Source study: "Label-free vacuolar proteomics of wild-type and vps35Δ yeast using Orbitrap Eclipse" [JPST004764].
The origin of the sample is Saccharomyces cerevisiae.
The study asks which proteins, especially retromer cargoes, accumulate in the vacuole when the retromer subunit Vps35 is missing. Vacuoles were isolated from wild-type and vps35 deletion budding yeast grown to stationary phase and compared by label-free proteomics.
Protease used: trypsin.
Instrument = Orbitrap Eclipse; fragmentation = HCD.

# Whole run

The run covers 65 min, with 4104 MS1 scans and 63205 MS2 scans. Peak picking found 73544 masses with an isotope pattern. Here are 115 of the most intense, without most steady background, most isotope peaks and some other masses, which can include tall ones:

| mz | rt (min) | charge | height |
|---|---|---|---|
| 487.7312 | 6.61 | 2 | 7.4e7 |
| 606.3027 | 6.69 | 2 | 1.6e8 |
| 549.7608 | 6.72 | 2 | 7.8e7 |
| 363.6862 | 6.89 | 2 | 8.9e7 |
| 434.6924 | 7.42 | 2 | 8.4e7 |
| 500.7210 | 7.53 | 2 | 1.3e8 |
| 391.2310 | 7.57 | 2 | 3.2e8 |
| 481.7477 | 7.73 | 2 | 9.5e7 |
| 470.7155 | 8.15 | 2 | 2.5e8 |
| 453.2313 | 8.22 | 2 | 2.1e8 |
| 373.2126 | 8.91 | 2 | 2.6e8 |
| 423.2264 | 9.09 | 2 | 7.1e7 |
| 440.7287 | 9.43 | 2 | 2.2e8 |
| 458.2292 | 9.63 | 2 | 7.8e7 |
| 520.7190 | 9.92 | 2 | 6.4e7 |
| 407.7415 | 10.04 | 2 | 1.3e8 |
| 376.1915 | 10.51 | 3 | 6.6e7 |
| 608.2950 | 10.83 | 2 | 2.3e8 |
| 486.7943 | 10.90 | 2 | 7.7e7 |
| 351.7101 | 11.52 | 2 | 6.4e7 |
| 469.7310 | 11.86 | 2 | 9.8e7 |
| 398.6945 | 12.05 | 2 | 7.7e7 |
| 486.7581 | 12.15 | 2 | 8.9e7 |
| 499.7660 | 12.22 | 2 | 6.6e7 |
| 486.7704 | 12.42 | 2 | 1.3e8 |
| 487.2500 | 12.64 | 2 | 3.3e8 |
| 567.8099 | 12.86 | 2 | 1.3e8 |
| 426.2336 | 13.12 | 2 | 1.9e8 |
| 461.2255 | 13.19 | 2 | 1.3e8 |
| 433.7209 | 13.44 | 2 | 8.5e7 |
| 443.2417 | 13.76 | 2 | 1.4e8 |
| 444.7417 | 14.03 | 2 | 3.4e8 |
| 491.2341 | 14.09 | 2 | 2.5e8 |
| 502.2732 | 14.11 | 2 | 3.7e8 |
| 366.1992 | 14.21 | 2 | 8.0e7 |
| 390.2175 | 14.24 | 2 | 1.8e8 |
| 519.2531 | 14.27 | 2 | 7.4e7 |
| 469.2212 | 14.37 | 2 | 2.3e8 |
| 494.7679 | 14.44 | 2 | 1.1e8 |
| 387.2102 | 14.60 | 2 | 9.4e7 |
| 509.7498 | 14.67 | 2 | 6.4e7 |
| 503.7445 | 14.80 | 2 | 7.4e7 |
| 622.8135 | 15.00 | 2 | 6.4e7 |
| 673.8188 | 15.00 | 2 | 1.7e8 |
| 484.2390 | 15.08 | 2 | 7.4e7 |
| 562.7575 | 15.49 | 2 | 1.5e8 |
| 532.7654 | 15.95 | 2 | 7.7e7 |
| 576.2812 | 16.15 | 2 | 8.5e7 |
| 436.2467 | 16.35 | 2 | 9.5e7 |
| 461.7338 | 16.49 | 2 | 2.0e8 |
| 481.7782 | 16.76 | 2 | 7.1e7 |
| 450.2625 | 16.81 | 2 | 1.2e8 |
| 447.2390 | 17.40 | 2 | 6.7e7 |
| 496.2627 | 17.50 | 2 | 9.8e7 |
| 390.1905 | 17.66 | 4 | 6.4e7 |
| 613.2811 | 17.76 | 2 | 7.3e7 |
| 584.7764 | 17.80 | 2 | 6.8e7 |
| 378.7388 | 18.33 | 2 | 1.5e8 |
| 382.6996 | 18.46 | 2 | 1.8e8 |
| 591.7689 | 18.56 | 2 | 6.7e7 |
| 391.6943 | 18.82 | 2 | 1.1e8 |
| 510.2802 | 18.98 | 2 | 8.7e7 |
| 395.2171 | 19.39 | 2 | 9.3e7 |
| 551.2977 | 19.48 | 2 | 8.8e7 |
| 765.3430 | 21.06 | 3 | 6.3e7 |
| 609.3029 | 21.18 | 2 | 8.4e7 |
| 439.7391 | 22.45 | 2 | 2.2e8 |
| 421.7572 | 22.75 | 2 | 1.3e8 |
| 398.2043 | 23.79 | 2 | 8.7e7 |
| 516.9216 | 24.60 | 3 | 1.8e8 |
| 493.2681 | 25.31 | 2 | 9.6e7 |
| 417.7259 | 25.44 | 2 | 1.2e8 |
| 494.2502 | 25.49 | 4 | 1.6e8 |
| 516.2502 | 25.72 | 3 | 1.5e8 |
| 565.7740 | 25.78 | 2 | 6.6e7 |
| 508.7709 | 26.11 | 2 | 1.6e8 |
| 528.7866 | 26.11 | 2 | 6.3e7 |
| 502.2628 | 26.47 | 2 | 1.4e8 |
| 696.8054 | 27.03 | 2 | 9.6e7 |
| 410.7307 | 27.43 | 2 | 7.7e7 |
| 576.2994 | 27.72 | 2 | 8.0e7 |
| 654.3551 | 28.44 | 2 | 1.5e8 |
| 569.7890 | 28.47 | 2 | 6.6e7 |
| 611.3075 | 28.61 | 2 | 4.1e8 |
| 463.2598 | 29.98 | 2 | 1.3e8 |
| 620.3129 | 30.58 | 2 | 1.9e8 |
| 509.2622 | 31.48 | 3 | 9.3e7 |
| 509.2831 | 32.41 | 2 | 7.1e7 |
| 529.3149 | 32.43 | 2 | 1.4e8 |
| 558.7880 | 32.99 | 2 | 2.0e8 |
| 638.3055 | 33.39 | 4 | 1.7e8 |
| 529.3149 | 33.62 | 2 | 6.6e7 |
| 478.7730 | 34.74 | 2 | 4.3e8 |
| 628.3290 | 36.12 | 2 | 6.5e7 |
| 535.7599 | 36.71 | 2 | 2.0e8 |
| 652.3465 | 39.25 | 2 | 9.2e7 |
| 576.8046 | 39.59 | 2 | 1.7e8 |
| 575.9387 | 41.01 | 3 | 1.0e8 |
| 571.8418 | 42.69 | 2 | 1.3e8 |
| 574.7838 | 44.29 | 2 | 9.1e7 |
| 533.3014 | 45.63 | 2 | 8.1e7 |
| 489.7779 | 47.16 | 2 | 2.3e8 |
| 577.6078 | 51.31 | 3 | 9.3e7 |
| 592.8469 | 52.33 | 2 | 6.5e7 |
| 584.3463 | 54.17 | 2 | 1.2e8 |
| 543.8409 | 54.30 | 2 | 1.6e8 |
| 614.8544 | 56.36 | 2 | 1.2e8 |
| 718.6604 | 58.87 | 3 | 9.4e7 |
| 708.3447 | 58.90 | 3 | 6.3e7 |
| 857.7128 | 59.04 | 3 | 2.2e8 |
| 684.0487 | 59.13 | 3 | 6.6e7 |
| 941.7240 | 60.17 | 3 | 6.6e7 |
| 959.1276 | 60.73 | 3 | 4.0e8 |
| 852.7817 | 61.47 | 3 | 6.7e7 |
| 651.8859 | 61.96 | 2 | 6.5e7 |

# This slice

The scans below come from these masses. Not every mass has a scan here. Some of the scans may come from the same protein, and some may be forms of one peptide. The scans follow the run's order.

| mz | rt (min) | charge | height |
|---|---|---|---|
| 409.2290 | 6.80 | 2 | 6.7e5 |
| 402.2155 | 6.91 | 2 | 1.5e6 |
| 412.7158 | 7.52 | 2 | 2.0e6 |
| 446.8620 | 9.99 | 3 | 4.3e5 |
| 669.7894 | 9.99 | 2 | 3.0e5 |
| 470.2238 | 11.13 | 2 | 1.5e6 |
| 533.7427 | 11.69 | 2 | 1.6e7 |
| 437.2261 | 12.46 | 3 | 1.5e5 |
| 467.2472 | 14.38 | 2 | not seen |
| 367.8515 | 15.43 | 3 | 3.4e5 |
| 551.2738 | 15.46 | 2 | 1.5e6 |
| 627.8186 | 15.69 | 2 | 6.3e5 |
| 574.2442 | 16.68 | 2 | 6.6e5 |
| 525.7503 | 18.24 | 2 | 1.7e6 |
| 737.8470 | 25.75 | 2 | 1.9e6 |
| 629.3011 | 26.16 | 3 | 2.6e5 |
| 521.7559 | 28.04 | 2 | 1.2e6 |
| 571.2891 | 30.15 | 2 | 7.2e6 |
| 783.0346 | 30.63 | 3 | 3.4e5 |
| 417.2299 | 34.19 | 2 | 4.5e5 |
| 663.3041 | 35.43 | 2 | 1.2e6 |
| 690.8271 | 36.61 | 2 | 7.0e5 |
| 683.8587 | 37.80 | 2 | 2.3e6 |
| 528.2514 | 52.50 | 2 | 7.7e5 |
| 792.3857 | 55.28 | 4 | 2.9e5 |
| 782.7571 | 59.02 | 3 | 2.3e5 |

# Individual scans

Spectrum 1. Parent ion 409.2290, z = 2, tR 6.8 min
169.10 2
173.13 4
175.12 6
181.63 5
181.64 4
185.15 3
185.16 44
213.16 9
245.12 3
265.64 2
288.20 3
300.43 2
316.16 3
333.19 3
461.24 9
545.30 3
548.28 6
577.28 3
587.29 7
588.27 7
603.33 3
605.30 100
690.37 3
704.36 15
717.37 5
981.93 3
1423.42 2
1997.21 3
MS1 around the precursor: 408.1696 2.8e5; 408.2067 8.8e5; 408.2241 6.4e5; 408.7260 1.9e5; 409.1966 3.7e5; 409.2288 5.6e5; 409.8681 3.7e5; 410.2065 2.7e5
Fragment matches: {"y1": 175.12, "y3": 333.19, "y5": 461.24, "y6": 548.28, "y7": 605.30, "y8": 704.36, "b2": 213.16, "y2-NH3": 245.12, "y3-NH3": 316.16, "y6-H2O++": 265.64, "y7-H2O": 587.29, "y7-NH3": 588.27, "a2": 185.16}
Candidate peptides:
- LVGSGAASR	near certain, 99%

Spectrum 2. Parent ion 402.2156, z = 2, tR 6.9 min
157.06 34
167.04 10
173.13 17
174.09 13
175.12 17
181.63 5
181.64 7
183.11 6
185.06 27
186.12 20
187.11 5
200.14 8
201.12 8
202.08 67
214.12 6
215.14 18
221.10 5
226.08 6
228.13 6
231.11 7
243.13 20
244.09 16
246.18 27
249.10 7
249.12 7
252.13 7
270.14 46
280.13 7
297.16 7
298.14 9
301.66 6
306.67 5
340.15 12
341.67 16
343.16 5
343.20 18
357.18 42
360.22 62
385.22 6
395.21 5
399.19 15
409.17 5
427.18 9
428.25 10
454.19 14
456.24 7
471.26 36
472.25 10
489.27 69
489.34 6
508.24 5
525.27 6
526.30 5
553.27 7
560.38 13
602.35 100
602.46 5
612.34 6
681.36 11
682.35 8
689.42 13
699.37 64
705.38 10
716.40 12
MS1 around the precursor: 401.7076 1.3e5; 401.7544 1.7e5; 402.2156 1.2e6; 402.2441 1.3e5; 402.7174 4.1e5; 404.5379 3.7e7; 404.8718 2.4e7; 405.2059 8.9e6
Fragment matches: {"y2": 246.18, "y3": 360.22, "y4": 489.27, "y5": 602.35, "y6": 716.40, "b2": 202.08, "y3-NH3": 343.20, "y4-H2O": 471.26, "y6-NH3": 699.37, "b2-NH3": 185.06, "b3-H2O": 297.16, "b3-NH3": 298.14, "b4-NH3": 427.18, "a2": 174.09, "internal NV-CO": 186.12, "internal NL-CO": 200.14, "internal NV": 214.12, "internal LE-CO": 215.14, "internal EN-H2O": 226.08, "internal NL": 228.13, "internal LE": 243.13, "internal EN": 244.09, "internal ENV": 343.16, "internal NLE": 357.18, "internal LENV": 456.24}
Candidate peptides:
- SNLENVK	near certain, 98%

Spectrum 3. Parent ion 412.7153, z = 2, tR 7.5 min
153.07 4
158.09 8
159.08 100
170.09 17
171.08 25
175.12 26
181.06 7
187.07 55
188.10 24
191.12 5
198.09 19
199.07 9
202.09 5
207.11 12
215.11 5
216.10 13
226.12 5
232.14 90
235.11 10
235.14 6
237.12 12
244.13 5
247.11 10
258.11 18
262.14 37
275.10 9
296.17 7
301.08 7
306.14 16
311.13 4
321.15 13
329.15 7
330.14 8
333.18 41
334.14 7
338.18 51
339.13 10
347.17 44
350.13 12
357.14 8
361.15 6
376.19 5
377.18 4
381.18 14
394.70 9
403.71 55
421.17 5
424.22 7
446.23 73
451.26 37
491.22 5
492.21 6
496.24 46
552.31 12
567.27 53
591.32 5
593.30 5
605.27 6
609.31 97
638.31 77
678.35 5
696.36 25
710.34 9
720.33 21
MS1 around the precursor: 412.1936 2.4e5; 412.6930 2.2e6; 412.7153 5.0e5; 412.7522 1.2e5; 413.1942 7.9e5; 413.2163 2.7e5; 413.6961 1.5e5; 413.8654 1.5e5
Fragment matches: {"y1": 175.12, "y2": 338.18, "y3": 451.26, "y4": 552.31, "y6": 696.36, "b2": 216.10, "y1-NH3": 158.09, "y2-NH3": 321.15, "y5-H2O": 591.32, "y5-H2O++": 296.17, "y6-H2O": 678.35, "b2-H2O": 198.09, "b2-NH3": 199.07, "b4-NH3": 357.14, "a2": 188.10, "parent-H2O++": 403.71}
Candidate peptides:
- QSGTIYR	very likely, 95%

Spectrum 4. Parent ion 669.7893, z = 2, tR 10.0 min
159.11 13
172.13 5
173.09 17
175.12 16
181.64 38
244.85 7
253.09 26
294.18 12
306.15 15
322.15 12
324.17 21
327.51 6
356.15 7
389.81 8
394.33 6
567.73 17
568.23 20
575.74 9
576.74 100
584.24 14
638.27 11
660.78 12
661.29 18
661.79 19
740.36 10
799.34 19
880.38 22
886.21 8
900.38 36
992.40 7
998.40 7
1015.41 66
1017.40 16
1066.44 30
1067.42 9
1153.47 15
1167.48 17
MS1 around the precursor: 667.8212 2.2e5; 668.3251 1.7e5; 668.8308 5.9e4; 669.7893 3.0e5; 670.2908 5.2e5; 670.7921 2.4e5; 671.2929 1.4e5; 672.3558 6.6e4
Fragment matches: {"y1": 175.12, "y4": 584.24, "y6": 799.34, "y7": 900.38, "y8": 1015.41, "y9++": 576.74, "b3": 324.17, "y9-H2O++": 567.73, "y9-NH3++": 568.23, "b3-H2O": 306.15, "a2": 159.11, "parent-H2O++": 660.78, "internal HD": 253.09}
Candidate peptides:
- SVHDTNTMYDR	near certain, 99%

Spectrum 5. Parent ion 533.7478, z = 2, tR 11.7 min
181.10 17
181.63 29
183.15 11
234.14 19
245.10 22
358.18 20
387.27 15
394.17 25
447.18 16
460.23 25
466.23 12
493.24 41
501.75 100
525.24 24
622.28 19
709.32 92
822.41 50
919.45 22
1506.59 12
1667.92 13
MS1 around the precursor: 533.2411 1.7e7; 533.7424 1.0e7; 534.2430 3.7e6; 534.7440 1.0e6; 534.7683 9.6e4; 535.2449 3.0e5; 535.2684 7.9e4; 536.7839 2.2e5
Fragment matches: {"y2": 234.14, "y3": 394.17, "y4": 493.24, "y5": 622.28, "y6": 709.32, "y7": 822.41, "y8": 919.45, "y8++": 460.23, "b2": 245.10, "b3": 358.18, "b2-CH4SO": 181.10, "parent-CH4SO++": 501.75}
Candidate peptides:
- M[+15.9949]PISEVC[+57.0215]SK	near certain, 99%

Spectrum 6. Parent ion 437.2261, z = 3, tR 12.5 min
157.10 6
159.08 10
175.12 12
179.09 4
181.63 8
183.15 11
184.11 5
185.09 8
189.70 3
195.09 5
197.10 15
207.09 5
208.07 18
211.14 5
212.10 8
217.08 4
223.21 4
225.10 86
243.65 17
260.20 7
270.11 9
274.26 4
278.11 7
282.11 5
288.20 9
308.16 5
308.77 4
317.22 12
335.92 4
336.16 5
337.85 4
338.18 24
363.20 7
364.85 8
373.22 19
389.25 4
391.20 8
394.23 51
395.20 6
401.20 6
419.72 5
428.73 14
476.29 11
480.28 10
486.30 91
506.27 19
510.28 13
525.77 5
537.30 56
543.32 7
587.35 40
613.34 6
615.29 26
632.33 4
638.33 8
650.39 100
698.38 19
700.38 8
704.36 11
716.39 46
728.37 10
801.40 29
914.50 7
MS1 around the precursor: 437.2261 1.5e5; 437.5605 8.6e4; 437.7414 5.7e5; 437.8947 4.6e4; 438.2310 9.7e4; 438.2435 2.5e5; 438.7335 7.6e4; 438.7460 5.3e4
Fragment matches: {"y1": 175.12, "y3": 373.22, "y4": 510.28, "y5": 638.33, "y6": 801.40, "y6++": 401.20, "y8++": 506.27, "b2": 185.09, "b3-NH3": 282.11, "a2": 157.10}
Candidate peptides:
- SPNPIYQHPTR	very likely, 90%
Further peaks fit a co-eluting peptide: GTETPTLR, charge 2, m/z 437.73; its peaks: b2 159.08, y2 288.20, y3 389.25, y4 486.30, y5 587.35, y6 716.39

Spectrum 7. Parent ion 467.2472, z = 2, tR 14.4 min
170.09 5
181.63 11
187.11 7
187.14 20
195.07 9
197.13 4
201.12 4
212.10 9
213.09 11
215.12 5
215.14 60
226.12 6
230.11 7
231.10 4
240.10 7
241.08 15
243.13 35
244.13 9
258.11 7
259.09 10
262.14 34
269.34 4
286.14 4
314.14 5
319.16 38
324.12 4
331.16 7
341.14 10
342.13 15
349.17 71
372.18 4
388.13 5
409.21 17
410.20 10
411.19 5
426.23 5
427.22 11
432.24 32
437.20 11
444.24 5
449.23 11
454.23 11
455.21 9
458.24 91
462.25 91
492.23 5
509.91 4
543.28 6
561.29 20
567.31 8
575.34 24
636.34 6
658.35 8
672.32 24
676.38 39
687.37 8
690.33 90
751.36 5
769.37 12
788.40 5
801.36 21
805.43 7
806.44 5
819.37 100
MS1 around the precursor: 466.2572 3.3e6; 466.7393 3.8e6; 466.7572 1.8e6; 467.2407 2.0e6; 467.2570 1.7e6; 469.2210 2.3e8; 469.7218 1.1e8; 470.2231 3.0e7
Fragment matches: {"y2": 262.14, "y3": 349.17, "y4": 462.25, "y5": 575.34, "y6": 676.38, "y7": 805.43, "b2": 258.11, "y4-H2O": 444.24, "y7-NH3": 788.40, "b2-H2O": 240.10, "b2-NH3": 241.08, "b3-H2O": 341.14, "b3-NH3": 342.13, "b4-H2O": 454.23, "b4-NH3": 455.21, "b5-H2O": 567.31, "b7-H2O": 769.37, "a2": 230.11, "a3": 331.16, "parent-H2O++": 458.24, "internal TI-CO": 187.14, "internal TI-H2O": 197.13, "internal LS": 201.12, "internal ET-H2O": 213.09, "internal TI": 215.14, "internal ET": 231.10}
Candidate peptides:
- QETILSDK	near certain, 99%

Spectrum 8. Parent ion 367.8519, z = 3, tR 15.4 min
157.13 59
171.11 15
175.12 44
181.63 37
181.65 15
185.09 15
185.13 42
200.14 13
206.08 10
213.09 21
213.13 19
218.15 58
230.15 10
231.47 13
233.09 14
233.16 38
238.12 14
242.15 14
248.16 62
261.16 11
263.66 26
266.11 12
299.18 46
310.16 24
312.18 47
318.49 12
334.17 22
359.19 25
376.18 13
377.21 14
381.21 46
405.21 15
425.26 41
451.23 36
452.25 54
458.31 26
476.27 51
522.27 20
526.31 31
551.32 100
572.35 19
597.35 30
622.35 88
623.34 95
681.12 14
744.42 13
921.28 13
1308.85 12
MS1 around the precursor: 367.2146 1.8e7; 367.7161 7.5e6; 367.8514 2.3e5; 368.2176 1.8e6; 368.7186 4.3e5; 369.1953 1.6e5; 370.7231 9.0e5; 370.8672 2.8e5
Fragment matches: {"y1": 175.12, "y2": 312.18, "y3": 425.26, "y3++": 213.13, "y4": 526.31, "y4++": 263.66, "y5": 597.35, "y5++": 299.18, "y6": 744.42}
Candidate peptides:
- NNEFATLHR	near certain, 99%

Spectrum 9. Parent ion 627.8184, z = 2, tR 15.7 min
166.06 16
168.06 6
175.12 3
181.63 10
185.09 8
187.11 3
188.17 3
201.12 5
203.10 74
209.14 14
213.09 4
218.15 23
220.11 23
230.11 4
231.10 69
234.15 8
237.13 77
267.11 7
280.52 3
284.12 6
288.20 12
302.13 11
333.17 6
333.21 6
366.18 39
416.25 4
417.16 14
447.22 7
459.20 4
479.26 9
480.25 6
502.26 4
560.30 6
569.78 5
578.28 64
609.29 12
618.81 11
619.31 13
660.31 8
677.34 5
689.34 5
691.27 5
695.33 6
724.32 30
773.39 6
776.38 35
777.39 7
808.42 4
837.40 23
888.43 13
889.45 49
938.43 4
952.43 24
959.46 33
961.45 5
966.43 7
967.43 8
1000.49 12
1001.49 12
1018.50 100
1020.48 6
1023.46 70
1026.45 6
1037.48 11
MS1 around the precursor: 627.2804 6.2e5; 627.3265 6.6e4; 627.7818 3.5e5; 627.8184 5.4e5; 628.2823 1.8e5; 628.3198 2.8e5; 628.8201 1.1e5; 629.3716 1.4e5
Fragment matches: {"y2": 218.15, "y3": 333.17, "y4": 447.22, "y5": 560.30, "y6": 689.34, "y7": 776.38, "y8": 889.45, "y9": 1018.50, "y10++": 578.28, "b2": 237.13, "b3": 366.18, "b4": 479.26, "b6": 695.33, "b7": 808.42, "b9": 1037.48, "y2-NH3": 201.12, "y9-H2O": 1000.49, "y9-NH3": 1001.49, "y10-NH3++": 569.78, "a2": 209.14, "parent-H2O++": 618.81, "parent-NH3++": 619.31, "internal HE": 267.11}
Candidate peptides:
- VHELSELNDAK	near certain, 99%

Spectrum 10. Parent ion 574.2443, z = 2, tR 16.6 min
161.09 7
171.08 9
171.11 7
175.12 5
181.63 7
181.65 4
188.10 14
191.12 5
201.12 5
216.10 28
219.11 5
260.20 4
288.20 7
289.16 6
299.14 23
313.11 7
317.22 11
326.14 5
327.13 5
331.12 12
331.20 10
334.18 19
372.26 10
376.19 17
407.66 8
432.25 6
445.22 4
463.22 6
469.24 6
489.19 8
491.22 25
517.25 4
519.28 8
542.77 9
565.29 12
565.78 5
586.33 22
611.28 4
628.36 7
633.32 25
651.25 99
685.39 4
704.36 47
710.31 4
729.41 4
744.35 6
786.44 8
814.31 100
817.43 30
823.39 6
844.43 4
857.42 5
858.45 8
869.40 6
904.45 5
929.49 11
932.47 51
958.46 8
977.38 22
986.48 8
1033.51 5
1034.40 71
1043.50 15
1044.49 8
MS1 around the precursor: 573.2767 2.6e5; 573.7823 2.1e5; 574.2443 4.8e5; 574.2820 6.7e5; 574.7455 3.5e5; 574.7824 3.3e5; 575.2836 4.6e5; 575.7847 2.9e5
Fragment matches: {"y1": 175.12, "y3": 376.19, "y4": 491.22, "y5": 651.25, "y6": 814.31, "y6++": 407.66, "y7": 977.38, "y7++": 489.19, "y8": 1034.40, "b2": 171.11, "b3": 334.18, "internal YY-CO": 299.14, "internal YY": 327.13}
Candidate peptides:
- LGYYC[+57.0215]DSNR	near certain, 99%

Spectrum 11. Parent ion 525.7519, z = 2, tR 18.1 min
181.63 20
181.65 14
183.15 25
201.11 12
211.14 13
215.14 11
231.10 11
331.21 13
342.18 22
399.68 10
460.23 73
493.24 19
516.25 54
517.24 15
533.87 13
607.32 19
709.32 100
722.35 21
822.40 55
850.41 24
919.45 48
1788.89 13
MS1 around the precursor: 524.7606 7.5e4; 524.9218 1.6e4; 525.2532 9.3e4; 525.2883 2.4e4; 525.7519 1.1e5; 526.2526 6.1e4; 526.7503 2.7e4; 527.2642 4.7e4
Relative to scan 5, the neutral mass is about 15.99 Da lighter. The peaks in common include that scan's y6, y7, y8 and y8++. Shifted by that mass: that scan's b3 to 342.18.
Fragment matches: {"y6": 709.32, "y7": 822.40, "y8": 919.45, "y8++": 460.23, "b3": 342.18, "a2": 201.11, "internal PI-CO": 183.15, "internal PI": 211.14}
Candidate peptides:
- MPISEVC[+57.0215]SK	near certain, 99%

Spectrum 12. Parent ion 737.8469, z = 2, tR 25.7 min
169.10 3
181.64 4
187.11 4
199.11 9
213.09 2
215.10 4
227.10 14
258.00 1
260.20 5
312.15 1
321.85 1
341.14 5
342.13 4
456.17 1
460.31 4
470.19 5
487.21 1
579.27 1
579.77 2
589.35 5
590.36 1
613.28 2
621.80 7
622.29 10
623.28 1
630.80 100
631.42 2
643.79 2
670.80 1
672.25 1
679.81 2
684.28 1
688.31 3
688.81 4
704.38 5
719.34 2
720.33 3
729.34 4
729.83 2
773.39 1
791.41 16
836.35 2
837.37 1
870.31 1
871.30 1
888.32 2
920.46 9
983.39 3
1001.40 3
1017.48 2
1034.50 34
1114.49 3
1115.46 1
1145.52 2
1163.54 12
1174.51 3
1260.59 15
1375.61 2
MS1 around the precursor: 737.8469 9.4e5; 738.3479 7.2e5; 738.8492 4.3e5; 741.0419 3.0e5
Fragment matches: {"y2": 260.20, "y4": 460.31, "y5": 589.35, "y6": 704.38, "y7": 791.41, "y8": 920.46, "y9": 1034.50, "y10": 1163.54, "y11": 1260.59, "y11++": 630.80, "y12": 1375.61, "y12++": 688.31, "b2": 215.10, "b3": 312.15, "b6": 684.28, "y7-H2O": 773.39, "y9-NH3": 1017.48, "y10-H2O": 1145.52, "y11-H2O++": 621.80, "y11-NH3++": 622.29, "y12-NH3++": 679.81, "a2": 187.11, "parent-NH3++": 729.34, "internal PE-CO": 199.11, "internal DP": 213.09, "internal PE": 227.10, "internal PEN": 341.14, "internal DPE": 342.13, "internal PENE": 470.19, "internal PENESD": 672.25, "y12++ iso1": 688.81}
Candidate peptides:
- VDPENESDESIIK	near certain, 99%

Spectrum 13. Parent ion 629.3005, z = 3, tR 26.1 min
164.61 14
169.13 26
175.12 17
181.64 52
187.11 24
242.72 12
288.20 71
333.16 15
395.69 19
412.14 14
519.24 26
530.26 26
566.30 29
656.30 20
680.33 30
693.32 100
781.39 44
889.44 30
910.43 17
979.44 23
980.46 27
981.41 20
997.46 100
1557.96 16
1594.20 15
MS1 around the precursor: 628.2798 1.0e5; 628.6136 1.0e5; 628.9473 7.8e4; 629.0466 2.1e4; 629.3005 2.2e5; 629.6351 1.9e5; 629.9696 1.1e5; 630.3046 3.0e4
Fragment matches: {"y1": 175.12, "y2": 288.20, "y4": 566.30, "y5": 680.33, "y6": 781.39, "y7": 910.43, "y8": 997.46, "b5": 530.26, "b6": 693.32, "b7++": 395.69, "b8": 889.44, "y8-H2O": 979.44, "internal VS": 187.11}
Candidate peptides:
- KDTQGYPVSETNYDIR	near certain, 99%

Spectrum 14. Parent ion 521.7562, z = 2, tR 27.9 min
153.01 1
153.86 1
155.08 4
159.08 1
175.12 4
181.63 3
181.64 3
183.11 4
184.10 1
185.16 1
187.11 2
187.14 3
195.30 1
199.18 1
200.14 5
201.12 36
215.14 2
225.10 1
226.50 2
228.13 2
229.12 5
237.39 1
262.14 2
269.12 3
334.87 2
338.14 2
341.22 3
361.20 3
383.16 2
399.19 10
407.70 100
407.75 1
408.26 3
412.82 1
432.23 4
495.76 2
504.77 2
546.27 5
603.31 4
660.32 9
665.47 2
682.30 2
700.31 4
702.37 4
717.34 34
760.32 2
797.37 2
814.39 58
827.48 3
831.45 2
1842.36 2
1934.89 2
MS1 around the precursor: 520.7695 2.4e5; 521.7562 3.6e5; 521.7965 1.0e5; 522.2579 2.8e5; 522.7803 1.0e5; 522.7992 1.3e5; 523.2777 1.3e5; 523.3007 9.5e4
Fragment matches: {"y1": 175.12, "y2": 361.20, "y3": 432.23, "y4": 546.27, "y5": 660.32, "y6": 717.34, "y7": 814.39, "y7++": 407.70, "b2": 229.12, "y6-NH3": 700.31, "y7-NH3": 797.37, "y7-NH3++": 399.19, "a2": 201.12, "internal PG": 155.08, "internal PGN": 269.12, "internal PGNN": 383.16}
Candidate peptides:
- DLPGNNAWR	near certain, 99%

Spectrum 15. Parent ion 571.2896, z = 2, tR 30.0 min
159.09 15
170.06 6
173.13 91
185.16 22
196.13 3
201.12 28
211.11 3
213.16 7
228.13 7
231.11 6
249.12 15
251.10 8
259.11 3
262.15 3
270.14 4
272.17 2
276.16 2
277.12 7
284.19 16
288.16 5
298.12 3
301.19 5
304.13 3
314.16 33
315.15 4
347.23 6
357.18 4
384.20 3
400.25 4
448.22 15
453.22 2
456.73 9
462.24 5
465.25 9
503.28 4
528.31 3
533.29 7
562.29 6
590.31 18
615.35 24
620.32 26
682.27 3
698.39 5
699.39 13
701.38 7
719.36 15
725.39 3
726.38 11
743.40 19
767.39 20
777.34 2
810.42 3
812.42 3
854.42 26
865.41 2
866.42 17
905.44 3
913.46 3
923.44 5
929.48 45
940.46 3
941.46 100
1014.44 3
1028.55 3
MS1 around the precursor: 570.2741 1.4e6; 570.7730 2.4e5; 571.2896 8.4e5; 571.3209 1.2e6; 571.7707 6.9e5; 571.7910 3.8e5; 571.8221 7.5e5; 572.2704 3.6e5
Fragment matches: {"y2": 276.16, "y5": 503.28, "y6": 590.31, "b9": 866.42, "parent-H2O++": 562.29}
Candidate peptides:
- YLSTSSGAVEK	very likely, 90%

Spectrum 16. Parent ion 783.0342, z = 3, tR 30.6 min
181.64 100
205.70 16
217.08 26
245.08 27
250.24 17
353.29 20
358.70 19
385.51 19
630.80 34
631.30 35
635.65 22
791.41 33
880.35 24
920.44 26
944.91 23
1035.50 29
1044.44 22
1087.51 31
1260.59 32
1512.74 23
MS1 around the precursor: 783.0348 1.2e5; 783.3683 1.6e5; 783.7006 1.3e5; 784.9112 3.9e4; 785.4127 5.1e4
Compared with scan 12, this peptide measures about 872.40 Da heavier. The peaks in common include that scan's y7, y8, y11 and y11++. Shifted by that mass: that scan's b2 to 1087.51 (b9 here).
Fragment matches: {"y7": 791.41, "y8": 920.44, "y11": 1260.59, "y11++": 630.80, "b2": 245.08, "b9": 1087.51, "b18++": 1044.44, "a2": 217.08, "y11++ iso1": 631.30}
Candidate peptides:
- DEVTHYKVDPENESDESIIK	very likely, 90%

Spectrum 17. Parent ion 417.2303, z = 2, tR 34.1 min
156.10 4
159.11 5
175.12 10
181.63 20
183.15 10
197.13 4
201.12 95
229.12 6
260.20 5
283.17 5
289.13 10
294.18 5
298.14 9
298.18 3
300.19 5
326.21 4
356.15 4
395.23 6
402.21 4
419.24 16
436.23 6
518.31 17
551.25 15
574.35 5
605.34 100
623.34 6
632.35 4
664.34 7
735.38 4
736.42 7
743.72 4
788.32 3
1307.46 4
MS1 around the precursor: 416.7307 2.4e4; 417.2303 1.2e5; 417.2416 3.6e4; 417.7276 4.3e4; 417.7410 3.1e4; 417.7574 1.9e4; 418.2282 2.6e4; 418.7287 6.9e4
Fragment matches: {"y1": 175.12, "y3": 419.24, "y4": 518.31, "y5": 605.34, "b2": 229.12, "y2-NH3": 289.13, "y3-NH3": 402.21, "b3-H2O": 298.14, "a2": 201.12, "internal ISV": 300.19}
Candidate peptides:
- DISVIMR	very likely, 95%

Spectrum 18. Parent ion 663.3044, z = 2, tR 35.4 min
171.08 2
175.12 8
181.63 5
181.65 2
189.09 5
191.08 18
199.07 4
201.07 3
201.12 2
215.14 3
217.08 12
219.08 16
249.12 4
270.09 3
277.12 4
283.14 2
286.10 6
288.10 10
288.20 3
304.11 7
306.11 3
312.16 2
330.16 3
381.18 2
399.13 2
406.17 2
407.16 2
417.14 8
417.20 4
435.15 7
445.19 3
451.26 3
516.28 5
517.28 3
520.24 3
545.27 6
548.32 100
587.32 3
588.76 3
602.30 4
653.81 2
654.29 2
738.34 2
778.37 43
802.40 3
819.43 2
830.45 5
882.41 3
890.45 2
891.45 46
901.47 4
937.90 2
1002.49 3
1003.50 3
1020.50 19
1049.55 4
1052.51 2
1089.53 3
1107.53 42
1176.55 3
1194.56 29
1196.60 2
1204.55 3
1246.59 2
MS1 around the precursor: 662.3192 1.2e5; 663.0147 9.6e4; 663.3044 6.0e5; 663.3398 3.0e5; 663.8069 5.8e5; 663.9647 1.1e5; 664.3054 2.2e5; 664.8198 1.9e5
Fragment matches: {"y1": 175.12, "y2": 288.20, "y3": 451.26, "y4": 548.32, "y6": 778.37, "y7": 891.45, "y8": 1020.50, "y9": 1107.53, "y10": 1194.56, "b2": 219.08, "b3": 306.11, "b4": 435.15, "y6-NH3++": 381.18, "y8-H2O": 1002.49, "y9-H2O": 1089.53, "y9-H2O++": 545.27, "y10-H2O": 1176.55, "b2-H2O": 201.07, "b3-H2O": 288.10, "b4-H2O": 417.14, "a2": 191.08, "a4": 407.16, "parent-H2O++": 654.29, "internal SE-CO": 189.09, "internal SE-H2O": 199.07, "internal SE": 217.08, "internal SSE-H2O": 286.10, "internal SSE": 304.11, "internal SEL-H2O": 312.16, "internal SEL": 330.16, "internal SSEL": 417.20, "internal SELD": 445.19}
Candidate peptides:
- MSSELDDPYLR	near certain, 99%

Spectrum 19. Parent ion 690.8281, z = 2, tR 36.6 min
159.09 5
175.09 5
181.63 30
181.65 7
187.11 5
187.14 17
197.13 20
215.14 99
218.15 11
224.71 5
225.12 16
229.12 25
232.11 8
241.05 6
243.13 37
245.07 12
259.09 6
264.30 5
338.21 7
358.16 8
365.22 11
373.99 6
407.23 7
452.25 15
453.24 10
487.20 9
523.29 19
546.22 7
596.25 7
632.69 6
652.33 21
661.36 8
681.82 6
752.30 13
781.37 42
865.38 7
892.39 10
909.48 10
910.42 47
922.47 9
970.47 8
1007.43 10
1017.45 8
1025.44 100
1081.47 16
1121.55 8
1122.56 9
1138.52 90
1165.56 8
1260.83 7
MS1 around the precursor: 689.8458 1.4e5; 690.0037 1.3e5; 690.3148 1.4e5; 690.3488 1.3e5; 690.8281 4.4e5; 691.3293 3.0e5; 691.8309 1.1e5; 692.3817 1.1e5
Fragment matches: {"y2": 218.15, "y3": 365.22, "y4": 452.25, "y5": 523.29, "y6": 652.33, "y7": 781.37, "y8": 910.42, "y9": 1025.44, "y10": 1138.52, "b2": 243.13, "y8-H2O": 892.39, "y9-H2O": 1007.43, "b2-H2O": 225.12, "b3-H2O": 338.21, "b4-H2O": 453.24, "a2": 215.14, "parent-H2O++": 681.82, "internal LD": 229.12, "internal DE": 245.07, "internal EE": 259.09, "internal LDE": 358.16, "internal LDEE": 487.20}
Candidate peptides:
- EILDEEEASFAK	near certain, 99%

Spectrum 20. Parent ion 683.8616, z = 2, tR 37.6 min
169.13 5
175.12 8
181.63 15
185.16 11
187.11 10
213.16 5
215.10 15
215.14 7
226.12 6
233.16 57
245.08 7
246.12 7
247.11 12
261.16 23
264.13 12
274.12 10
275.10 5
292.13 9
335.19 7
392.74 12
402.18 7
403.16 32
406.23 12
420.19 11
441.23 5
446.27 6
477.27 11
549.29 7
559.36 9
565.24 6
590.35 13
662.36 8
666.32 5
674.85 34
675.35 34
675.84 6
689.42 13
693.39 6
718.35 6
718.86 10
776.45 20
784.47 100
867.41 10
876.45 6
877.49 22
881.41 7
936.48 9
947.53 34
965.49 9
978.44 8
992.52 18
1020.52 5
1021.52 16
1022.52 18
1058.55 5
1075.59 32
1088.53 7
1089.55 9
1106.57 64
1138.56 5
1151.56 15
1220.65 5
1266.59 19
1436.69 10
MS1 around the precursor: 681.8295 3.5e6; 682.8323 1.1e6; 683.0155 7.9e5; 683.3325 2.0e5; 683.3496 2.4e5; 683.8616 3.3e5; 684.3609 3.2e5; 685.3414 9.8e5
Fragment matches: {"y3": 335.19, "y4": 406.23, "y5": 477.27, "y6": 590.35, "y7": 689.42, "y8": 776.45, "y10": 992.52, "y11": 1106.57, "b2": 261.16, "a2": 233.16, "parent-H2O++": 674.85, "parent-NH3++": 675.35}
Candidate peptides:
- FLNDTSVLAASTK	near certain, 99%

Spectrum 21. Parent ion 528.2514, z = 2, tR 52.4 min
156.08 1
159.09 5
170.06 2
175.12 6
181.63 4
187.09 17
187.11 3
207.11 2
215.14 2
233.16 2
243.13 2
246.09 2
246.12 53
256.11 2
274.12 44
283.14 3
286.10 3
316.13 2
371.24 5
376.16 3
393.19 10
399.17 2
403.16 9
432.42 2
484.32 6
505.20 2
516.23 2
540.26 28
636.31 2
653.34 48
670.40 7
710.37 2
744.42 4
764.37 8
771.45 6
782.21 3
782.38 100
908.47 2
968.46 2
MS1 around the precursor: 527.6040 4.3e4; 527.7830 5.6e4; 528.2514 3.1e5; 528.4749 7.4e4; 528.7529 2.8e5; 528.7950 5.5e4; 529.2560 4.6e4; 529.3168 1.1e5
Fragment matches: {"y1": 175.12, "y3": 393.19, "y4": 540.26, "y5": 653.34, "y6": 782.38, "y7": 968.46, "b2": 274.12, "b3": 403.16, "y3-NH3": 376.16, "y6-H2O": 764.37, "b2-H2O": 256.11, "a2": 246.12, "internal EL-CO": 215.14, "internal EL": 243.13, "internal WE": 316.13, "imm W": 159.09}
Candidate peptides:
- SWELFSMR	near certain, 99%

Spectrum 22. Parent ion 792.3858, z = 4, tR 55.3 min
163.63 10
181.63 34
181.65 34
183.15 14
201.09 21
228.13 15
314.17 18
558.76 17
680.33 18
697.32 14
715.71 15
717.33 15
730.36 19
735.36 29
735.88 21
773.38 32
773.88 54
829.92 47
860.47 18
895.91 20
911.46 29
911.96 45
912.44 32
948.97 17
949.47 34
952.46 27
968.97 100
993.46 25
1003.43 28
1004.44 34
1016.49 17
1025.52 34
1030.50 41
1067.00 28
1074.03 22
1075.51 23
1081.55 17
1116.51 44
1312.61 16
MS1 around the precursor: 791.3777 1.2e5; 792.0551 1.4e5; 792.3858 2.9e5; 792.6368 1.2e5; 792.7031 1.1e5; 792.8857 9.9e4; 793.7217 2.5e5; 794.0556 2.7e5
Fragment matches: {"y11++": 680.33, "y13++": 773.38, "y14++": 829.92, "y15++": 911.46, "y16++": 968.97, "y17++": 1025.52, "b8": 1003.43, "b9": 1116.51, "b9++": 558.76, "y8-NH3": 1030.50, "y22-H2O++": 1312.61, "b16-NH3++": 952.46, "internal NL": 228.13, "y13++ iso1": 773.88, "y15++ iso1": 911.96, "b8 iso1": 1004.44}
Candidate peptides:
- VTHWSYDNLIDYLSVNPTRDEVTHYK via the M+1 peak	very likely, 90%

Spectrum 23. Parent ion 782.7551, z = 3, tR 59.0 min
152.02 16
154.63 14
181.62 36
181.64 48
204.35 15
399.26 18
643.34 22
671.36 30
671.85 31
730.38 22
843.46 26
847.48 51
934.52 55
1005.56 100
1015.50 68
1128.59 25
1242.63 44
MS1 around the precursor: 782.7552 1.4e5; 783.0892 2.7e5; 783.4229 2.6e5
Fragment matches: {"y7": 847.48, "y8": 934.52, "y9": 1005.56, "b6": 643.34, "b7": 730.38, "b8": 843.46, "b10": 1015.50, "b11": 1128.59, "b12": 1242.63, "b13++": 671.36}
Candidate peptides:
- KLSDQASLGDLNVASPLLTFEK	very likely, 90%

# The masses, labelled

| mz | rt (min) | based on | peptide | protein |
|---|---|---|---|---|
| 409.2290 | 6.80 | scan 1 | LVGSGAASR | SEA4 |
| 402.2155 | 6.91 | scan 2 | SNLENVK | SEA4 |
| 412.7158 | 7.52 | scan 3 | QSGTIYR | SEA4 |
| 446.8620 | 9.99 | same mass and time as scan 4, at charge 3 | SVHDTNTMYDR | SEA4 |
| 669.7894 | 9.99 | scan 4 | SVHDTNTMYDR | SEA4 |
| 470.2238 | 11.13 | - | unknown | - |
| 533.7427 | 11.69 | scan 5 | M[+15.9949]PISEVC[+57.0215]SK | SEA4 |
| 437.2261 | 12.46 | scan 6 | SPNPIYQHPTR | SEA4 |
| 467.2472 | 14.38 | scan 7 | QETILSDK | SEA4 |
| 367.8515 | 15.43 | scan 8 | NNEFATLHR | SEA4 |
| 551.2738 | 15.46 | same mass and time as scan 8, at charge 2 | NNEFATLHR | SEA4 |
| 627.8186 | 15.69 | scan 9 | VHELSELNDAK | ALA1 |
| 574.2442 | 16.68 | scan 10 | LGYYC[+57.0215]DSNR | SEA4 |
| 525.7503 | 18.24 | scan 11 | MPISEVC[+57.0215]SK | SEA4 |
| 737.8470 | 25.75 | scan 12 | VDPENESDESIIK | SEA4 |
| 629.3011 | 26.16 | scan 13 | KDTQGYPVSETNYDIR | SEA4 |
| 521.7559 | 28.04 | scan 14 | DLPGNNAWR | SEA4 |
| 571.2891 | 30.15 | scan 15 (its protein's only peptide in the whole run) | YLSTSSGAVEK | YLR419W (rests on one peptide) |
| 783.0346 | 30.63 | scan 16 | DEVTHYKVDPENESDESIIK | SEA4 |
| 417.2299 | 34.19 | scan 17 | DISVIMR | SEA4 |
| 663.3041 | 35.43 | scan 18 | MSSELDDPYLR | SEA4 |
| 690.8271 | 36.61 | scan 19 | EILDEEEASFAK | ALA1 |
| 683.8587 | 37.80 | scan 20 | FLNDTSVLAASTK | SEA4 |
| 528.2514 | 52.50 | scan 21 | SWELFSMR | SEA4 |
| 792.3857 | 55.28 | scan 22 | VTHWSYDNLIDYLSVNPTRDEVTHYK via the M+1 peak | SEA4 |
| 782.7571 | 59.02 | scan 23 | KLSDQASLGDLNVASPLLTFEK | SEA4 |

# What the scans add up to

- Scans 1, 2, 3, 4, 5, 6, 7, 8, 10, 11, 12, 13, 14, 16, 17, 18, 20, 21, 22 and 23: 19 peptides of SEH-associated protein 4 (SEA4, P38164). These scans cover residues 7-45, 128-143, 208-220, 229-239, 270-300, 314-322, 331-339, 358-368, 389-404, 435-441, 506-512, 591-598, 705-713, 719-729 and 843-850 of its 1038 residues.
- Scans 9 and 19: 2 peptides of Alanine--tRNA ligase, mitochondrial (ALA1, P40825). These scans cover residues 403-414 and 500-510 of its 983 residues.